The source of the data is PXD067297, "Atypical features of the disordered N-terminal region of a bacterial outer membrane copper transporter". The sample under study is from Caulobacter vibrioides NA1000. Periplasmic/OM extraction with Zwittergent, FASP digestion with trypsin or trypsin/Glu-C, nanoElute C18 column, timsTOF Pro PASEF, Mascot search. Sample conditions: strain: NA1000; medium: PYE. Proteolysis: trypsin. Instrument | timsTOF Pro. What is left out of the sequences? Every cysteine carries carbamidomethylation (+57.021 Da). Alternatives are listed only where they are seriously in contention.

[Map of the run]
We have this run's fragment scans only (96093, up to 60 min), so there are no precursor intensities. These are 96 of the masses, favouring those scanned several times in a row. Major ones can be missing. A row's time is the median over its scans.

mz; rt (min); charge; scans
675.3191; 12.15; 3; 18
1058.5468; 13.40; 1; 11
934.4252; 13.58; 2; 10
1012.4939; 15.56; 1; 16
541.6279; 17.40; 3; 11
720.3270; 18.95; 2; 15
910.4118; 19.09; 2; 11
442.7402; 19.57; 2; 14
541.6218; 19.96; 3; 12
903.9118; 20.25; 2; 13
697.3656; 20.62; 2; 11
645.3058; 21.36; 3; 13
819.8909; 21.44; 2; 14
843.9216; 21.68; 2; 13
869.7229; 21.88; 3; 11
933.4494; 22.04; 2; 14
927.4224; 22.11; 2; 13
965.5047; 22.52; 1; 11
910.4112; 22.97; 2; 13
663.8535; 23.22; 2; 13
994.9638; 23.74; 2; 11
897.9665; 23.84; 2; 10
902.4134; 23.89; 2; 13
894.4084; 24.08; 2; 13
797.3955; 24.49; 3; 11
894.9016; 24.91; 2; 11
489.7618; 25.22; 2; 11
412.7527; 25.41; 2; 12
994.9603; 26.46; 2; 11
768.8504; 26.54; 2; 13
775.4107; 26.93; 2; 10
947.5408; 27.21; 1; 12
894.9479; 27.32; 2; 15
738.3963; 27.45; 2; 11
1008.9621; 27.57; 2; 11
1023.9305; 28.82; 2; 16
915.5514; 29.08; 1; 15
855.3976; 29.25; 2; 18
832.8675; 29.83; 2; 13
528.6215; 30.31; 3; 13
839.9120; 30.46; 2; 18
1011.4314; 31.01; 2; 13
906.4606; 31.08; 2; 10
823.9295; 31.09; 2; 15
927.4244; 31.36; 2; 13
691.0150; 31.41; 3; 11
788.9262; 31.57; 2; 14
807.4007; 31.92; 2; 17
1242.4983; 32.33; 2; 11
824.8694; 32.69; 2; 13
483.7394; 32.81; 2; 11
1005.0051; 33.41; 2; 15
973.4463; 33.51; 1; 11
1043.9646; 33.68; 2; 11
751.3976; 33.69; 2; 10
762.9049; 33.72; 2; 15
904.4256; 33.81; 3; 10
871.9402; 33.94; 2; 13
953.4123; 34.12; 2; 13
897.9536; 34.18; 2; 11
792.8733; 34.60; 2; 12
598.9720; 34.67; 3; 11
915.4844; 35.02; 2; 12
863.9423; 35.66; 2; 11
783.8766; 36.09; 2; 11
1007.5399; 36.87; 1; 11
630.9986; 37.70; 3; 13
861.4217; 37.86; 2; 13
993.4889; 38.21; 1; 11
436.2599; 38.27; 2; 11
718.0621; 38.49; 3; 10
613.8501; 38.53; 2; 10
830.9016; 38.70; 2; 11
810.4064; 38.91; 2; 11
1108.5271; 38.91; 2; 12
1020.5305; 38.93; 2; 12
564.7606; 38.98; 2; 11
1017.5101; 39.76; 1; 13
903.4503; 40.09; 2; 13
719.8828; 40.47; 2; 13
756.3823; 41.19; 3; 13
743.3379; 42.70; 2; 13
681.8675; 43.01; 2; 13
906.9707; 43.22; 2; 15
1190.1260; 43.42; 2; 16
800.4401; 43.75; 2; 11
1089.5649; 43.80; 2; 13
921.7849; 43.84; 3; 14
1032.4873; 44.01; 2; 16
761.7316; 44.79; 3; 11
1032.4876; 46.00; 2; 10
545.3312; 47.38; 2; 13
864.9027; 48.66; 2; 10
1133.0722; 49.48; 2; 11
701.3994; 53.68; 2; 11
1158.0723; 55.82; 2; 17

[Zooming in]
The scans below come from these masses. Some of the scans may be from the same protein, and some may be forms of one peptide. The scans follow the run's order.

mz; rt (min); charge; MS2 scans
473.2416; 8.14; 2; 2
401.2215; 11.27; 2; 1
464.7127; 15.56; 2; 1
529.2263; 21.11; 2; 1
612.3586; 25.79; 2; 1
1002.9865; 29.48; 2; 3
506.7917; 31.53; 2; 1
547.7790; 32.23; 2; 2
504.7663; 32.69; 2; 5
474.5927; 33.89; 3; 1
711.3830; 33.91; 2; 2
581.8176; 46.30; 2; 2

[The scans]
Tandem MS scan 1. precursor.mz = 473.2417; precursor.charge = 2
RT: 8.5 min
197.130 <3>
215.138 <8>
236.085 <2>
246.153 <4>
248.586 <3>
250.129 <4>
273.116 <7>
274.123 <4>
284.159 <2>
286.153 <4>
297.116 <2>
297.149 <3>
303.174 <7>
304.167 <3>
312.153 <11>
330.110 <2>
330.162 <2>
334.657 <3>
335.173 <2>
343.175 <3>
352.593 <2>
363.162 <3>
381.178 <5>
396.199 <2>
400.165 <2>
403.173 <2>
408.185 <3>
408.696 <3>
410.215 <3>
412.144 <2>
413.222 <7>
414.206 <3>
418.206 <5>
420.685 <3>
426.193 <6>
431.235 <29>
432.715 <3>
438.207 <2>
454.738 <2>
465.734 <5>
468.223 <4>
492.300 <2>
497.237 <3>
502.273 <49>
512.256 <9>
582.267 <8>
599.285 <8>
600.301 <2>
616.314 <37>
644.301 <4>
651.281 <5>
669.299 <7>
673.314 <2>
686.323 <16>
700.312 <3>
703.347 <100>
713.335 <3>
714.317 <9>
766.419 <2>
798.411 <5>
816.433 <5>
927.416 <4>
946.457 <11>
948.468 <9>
Peak labels: 215.138 is a2, 286.153 is y2-NH3, 303.174 is y2, 312.153 is b3-H2O, 330.162 is b3, 343.175 is y6-H2O²⁺, 413.222 is y3-H2O, 414.206 is y3-NH3, 426.193 is b4-H2O, 431.235 is y3, 497.237 is b5-H2O, 502.273 is y4, 599.285 is y5-NH3, 616.314 is y5, 686.323 is y6-NH3, 703.347 is y6, 816.433 is y7
Peptide candidates:
1) ELSNAQQR, 99%
Protein: GNAT-family holdfast biogenesis protein HfsK (hfsK, A0A0H3CE47)

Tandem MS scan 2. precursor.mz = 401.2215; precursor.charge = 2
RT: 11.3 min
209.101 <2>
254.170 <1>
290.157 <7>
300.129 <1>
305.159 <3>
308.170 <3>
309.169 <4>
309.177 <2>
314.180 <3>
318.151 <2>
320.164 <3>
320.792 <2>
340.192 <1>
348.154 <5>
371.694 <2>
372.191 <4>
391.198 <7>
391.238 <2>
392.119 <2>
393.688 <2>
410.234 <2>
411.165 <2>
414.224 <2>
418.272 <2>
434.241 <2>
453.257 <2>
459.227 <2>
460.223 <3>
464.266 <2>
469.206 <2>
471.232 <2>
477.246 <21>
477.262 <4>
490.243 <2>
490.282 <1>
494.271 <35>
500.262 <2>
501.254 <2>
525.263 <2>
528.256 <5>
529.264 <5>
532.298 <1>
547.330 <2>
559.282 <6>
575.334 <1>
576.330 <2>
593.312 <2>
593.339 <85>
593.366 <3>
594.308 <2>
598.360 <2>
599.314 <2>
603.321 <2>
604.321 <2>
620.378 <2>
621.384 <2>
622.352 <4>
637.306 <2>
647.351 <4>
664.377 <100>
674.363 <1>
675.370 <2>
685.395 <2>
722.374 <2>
Peak labels: 209.101 is b2, 290.157 is b3-H2O, 305.159 is b6-H2O²⁺, 308.170 is b3, 314.180 is y3-NH3, 391.198 is internal AVYG, 471.232 is b4, 477.246 is y4-NH3, 494.271 is y4, 500.262 is a5, 528.256 is b5, 593.339 is y5, 647.351 is y6-NH3, 664.377 is y6
Peptide candidates:
1) HAVYGVR, 99%
Protein: GNAT-family holdfast biogenesis protein HfsK (hfsK, A0A0H3CE47)

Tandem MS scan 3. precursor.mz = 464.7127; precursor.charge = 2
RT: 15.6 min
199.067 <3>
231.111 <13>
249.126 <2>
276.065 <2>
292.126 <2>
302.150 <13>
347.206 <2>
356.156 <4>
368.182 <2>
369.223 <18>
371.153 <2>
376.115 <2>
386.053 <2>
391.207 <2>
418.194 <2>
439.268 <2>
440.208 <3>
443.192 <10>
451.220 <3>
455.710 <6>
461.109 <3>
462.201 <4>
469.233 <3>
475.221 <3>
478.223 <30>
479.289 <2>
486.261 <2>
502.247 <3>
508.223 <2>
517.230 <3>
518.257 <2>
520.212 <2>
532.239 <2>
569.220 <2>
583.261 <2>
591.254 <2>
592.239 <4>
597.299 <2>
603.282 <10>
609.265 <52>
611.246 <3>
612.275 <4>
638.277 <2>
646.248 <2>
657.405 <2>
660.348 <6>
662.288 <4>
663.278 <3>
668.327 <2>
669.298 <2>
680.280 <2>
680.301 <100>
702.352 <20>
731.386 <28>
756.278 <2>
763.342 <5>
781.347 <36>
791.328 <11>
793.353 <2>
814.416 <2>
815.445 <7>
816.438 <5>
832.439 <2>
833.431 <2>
Peak labels: 231.111 is b2-H2O, 249.126 is b2, 302.150 is b3-H2O, 455.710 is precursor-H2O²⁺, 478.223 is y4, 591.254 is y5-H2O, 592.239 is y5-NH3, 609.265 is y5, 662.288 is y6-H2O, 663.278 is y6-NH3, 680.301 is y6, 763.342 is y7-H2O, 781.347 is y7
Peptide candidates:
1) FTAMSESR, 99%
Protein: GNAT-family holdfast biogenesis protein HfsK (hfsK, A0A0H3CE47)

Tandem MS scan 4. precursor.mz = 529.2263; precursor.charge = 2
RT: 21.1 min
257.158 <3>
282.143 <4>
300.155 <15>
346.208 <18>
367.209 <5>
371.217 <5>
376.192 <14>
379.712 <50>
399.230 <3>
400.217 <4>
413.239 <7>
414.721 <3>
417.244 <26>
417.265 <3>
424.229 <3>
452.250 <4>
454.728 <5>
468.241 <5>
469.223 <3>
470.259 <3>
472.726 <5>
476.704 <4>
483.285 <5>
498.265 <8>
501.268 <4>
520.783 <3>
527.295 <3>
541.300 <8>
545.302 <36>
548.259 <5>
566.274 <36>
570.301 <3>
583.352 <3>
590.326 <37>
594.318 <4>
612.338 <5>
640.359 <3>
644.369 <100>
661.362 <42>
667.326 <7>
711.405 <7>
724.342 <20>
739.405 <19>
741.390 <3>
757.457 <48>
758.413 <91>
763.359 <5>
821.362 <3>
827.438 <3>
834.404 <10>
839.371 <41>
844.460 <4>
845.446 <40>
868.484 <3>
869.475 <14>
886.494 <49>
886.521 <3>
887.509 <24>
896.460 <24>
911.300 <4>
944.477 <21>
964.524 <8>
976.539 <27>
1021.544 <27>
Peak labels: 469.223 is y3, 476.704 is y8-H2O²⁺, 566.274 is y4, 667.326 is y5, 724.342 is y6, 821.362 is y7-H2O, 839.371 is y7
Peptide candidates:
1) SMDGTPYMR, 90%
Protein: GNAT-family holdfast biogenesis protein HfsK (hfsK, A0A0H3CE47)
Likely interfering peptide: AVEIVQAAQK/2 at m/z 528.81, with 300.155 is b3, 346.208 is y3, 413.239 is b4, 417.244 is y4, 545.302 is y5, 644.369 is y6, 711.405 is b7, 757.457 is y7, 886.494 is y8

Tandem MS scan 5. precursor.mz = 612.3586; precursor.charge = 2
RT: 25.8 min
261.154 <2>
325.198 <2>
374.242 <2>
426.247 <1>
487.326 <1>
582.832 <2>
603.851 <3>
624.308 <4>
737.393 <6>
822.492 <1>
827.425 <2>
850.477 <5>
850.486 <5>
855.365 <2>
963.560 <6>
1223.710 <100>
Peak labels: 261.154 is y2, 325.198 is b3, 374.242 is y3, 487.326 is y4, 603.851 is precursor-NH3²⁺, 624.308 is b6, 737.393 is b7, 850.477 is b8, 963.560 is b9, 1223.710 is precursor
Peptide candidates:
1) RPAPSDLILNK, 99%
Protein: Magnesium and cobalt efflux protein CorC (corC, A0A0H3C4D4)

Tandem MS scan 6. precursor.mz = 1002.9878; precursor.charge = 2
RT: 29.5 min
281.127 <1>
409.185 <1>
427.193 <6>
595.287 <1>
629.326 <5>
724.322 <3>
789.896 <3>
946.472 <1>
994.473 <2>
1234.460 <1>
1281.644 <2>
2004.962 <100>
Peak labels: 281.127 is b4-H2O, 409.185 is b5-H2O, 427.193 is b5, 595.287 is b7, 629.326 is y5, 724.322 is b8, 789.896 is y15²⁺, 994.473 is precursor-NH3²⁺, 1281.644 is y12, 2004.962 is precursor
Peptide candidates:
1) GGPSQPAEPALDGAQPDIER, 60%
Protein: Magnesium and cobalt efflux protein CorC (corC, A0A0H3C4D4), if the peptide is right

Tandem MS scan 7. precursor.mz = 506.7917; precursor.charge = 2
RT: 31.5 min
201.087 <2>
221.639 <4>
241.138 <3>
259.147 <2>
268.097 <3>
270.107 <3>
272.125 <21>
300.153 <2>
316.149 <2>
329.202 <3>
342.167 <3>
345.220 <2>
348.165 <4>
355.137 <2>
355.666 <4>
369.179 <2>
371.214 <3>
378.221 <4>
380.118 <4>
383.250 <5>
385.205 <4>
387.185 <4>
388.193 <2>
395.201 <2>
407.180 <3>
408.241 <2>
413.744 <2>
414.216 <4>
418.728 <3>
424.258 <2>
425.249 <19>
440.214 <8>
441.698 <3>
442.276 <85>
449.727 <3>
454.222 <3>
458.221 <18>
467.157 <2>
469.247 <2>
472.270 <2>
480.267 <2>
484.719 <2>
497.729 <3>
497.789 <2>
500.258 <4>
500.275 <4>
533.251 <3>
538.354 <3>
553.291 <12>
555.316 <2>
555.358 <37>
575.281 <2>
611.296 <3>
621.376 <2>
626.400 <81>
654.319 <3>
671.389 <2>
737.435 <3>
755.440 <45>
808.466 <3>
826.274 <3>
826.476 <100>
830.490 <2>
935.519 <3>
Peak labels: 201.087 is internal AE, 272.125 is internal AEA, 300.153 is internal VAE, 345.220 is y3, 369.179 is b4-H2O, 378.221 is y7²⁺, 385.205 is internal AEAL, 387.185 is b4, 413.744 is y8²⁺, 425.249 is y4-NH3, 440.214 is b5-H2O, 442.276 is y4, 458.221 is b5, 497.789 is precursor-H2O²⁺, 553.291 is b6-H2O, 555.358 is y5, 626.400 is y6, 737.435 is y7-H2O, 755.440 is y7, 808.466 is y8-H2O, 826.476 is y8
Peptide candidates:
1) SVAEALPLGR, 99%
Protein: GNAT-family holdfast biogenesis protein HfsK (hfsK, A0A0H3CE47)

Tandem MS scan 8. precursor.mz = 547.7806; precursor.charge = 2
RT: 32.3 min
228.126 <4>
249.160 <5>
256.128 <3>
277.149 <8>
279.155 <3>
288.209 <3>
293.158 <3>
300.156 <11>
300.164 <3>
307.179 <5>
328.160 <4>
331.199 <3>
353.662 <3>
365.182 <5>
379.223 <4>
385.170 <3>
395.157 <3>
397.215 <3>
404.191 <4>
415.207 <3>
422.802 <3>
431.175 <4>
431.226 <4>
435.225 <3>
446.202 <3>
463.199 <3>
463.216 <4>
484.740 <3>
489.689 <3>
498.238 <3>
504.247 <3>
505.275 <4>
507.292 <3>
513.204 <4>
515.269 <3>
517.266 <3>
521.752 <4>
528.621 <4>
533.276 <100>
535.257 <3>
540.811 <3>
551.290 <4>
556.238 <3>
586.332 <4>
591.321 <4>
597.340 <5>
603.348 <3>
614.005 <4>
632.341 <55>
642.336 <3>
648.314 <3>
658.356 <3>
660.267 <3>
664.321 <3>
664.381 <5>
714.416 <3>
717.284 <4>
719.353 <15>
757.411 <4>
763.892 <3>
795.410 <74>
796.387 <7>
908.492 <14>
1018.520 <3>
Peak labels: 256.128 is internal PAS, 300.156 is b3, 365.182 is y3, 431.226 is internal YVPA, 435.225 is a4, 463.216 is b4, 515.269 is y5-H2O, 533.276 is y5, 632.341 is y6, 795.410 is y7, 908.492 is y8
Peptide candidates:
1) DALYVPASMK, 99%
Protein: Magnesium and cobalt efflux protein CorC (corC, A0A0H3C4D4)

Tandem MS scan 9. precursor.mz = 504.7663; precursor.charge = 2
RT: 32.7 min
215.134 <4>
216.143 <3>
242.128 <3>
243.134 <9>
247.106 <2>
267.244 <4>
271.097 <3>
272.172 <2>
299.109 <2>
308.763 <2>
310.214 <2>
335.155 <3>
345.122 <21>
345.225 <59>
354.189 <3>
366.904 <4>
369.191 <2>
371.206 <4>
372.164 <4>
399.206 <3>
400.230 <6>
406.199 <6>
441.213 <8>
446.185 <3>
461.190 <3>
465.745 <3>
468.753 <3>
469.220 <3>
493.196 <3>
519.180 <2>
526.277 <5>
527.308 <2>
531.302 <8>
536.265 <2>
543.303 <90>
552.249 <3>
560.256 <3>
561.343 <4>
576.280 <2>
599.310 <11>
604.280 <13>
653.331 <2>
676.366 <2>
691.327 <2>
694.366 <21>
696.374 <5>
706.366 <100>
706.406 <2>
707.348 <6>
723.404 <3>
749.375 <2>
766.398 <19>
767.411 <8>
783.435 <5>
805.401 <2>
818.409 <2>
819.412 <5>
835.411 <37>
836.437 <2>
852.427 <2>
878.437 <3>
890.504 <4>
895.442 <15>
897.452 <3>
Peak labels: nothing assigned
Peptide candidates: none found

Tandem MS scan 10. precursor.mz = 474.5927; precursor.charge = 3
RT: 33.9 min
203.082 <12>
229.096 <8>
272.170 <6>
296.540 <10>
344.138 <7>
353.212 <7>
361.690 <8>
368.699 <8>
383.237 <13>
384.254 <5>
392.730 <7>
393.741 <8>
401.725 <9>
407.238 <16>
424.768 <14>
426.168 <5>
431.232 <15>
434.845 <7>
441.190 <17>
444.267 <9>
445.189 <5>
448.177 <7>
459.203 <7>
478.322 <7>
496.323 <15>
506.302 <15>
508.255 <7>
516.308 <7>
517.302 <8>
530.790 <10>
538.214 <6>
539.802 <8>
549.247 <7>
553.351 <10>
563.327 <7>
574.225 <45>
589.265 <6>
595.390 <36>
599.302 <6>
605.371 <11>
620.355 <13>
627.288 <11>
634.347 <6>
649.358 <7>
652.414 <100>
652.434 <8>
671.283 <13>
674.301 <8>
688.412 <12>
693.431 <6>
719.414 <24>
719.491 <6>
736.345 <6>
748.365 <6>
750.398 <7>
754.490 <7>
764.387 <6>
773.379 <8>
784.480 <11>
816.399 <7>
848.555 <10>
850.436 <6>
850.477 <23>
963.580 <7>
Peak labels: 383.237 is y3, 407.238 is internal GVIH, 424.768 is y8²⁺, 441.190 is b4-H2O, 445.189 is internal TLDD, 459.203 is b4, 496.323 is y4, 530.790 is y10-H2O²⁺, 539.802 is y10²⁺, 574.225 is b5, 595.390 is y5, 652.414 is y6, 671.283 is b6, 963.580 is y9
Peptide candidates:
1) ETLDDPVGVIHVK, 99%
Protein: Magnesium and cobalt efflux protein CorC (corC, A0A0H3C4D4)

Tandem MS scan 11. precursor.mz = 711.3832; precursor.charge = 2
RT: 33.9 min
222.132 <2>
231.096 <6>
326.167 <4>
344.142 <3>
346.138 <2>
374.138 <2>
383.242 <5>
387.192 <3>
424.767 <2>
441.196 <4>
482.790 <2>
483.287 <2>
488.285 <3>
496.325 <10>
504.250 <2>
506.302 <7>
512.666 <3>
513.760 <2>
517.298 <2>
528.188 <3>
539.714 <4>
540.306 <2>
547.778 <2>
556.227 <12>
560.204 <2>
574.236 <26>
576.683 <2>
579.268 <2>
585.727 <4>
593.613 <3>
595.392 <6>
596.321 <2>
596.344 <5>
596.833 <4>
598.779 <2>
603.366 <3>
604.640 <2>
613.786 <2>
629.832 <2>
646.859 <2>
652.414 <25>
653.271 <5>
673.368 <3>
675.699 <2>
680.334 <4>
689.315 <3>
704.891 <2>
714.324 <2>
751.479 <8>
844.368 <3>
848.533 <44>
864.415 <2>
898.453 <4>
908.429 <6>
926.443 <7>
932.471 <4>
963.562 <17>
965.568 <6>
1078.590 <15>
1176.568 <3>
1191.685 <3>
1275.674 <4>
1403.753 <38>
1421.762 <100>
Same neutral mass as scan 10, at another charge and at about the same time. The peaks in common include that scan's b5, y3, y4, y5, y6, y8²⁺ and y9.
Peak labels: 231.096 is b2, 326.167 is b3-H2O, 383.242 is y3, 424.767 is y8²⁺, 441.196 is b4-H2O, 496.325 is y4, 556.227 is b5-H2O, 574.236 is b5, 595.392 is y5, 596.344 is y11²⁺, 646.859 is y12²⁺, 652.414 is y6, 653.271 is b6-H2O, 751.479 is y7, 848.533 is y8, 898.453 is a9, 908.429 is b9-H2O, 926.443 is b9, 963.562 is y9, 1078.590 is y10, 1176.568 is b11, 1191.685 is y11, 1275.674 is b12, 1421.762 is precursor
Peptide candidates:
1) ETLDDPVGVIHVK, 99%
Protein: Magnesium and cobalt efflux protein CorC (corC, A0A0H3C4D4)

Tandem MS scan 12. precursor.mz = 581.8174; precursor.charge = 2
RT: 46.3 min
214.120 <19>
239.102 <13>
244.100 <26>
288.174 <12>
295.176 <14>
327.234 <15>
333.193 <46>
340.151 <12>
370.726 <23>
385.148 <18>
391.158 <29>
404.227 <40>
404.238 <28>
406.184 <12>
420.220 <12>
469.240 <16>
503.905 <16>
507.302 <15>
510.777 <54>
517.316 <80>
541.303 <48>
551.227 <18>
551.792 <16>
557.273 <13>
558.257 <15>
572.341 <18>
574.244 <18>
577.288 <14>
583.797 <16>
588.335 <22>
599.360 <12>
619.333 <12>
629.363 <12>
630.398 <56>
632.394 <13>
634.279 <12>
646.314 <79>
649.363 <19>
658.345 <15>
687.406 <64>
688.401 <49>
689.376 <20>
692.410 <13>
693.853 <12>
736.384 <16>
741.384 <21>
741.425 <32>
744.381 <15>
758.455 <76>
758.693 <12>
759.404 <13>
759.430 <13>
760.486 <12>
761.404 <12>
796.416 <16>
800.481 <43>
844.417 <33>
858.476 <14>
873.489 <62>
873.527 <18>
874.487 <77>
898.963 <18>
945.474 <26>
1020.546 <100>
Peak labels: 333.193 is y2, 391.158 is internal FDQ, 404.227 is y3, 510.777 is y8²⁺, 517.316 is y4, 630.398 is y5, 646.314 is b6, 741.384 is b7-H2O, 741.425 is y6-NH3, 758.455 is y6, 759.404 is b7, 873.489 is y7, 1020.546 is y8
Peptide candidates:
1) AAFDQLIAWK, 99%
Protein: GNAT-family holdfast biogenesis protein HfsK (hfsK, A0A0H3CE47)

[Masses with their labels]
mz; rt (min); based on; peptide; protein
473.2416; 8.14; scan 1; ELSNAQQR; hfsK
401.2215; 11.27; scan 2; HAVYGVR; hfsK
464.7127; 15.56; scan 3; FTAMSESR; hfsK
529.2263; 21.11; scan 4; SMDGTPYMR; hfsK
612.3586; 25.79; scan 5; RPAPSDLILNK; corC
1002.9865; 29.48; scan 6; GGPSQPAEPALDGAQPDIER (uncertain); corC, if the peptide is right
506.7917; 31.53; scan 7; SVAEALPLGR; hfsK
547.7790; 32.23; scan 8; DALYVPASMK; corC
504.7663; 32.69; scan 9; not assigned; -
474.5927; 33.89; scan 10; ETLDDPVGVIHVK; corC
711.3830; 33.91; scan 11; ETLDDPVGVIHVK; corC
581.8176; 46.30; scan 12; AAFDQLIAWK; hfsK

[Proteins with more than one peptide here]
- Scans 1, 2, 3, 4, 7 and 12: 6 peptides of GNAT-family holdfast biogenesis protein HfsK (hfsK, A0A0H3CE47). These scans cover residues 178-195, 281-289, 302-309 and 326-342 of its 361 residues.
- Scans 5, 8, 10 and 11: 3 peptides of Magnesium and cobalt efflux protein CorC (corC, A0A0H3C4D4). These scans cover residues 105-117, 129-139 and 143-152 of its 308 residues. Scan 6 may belong here too.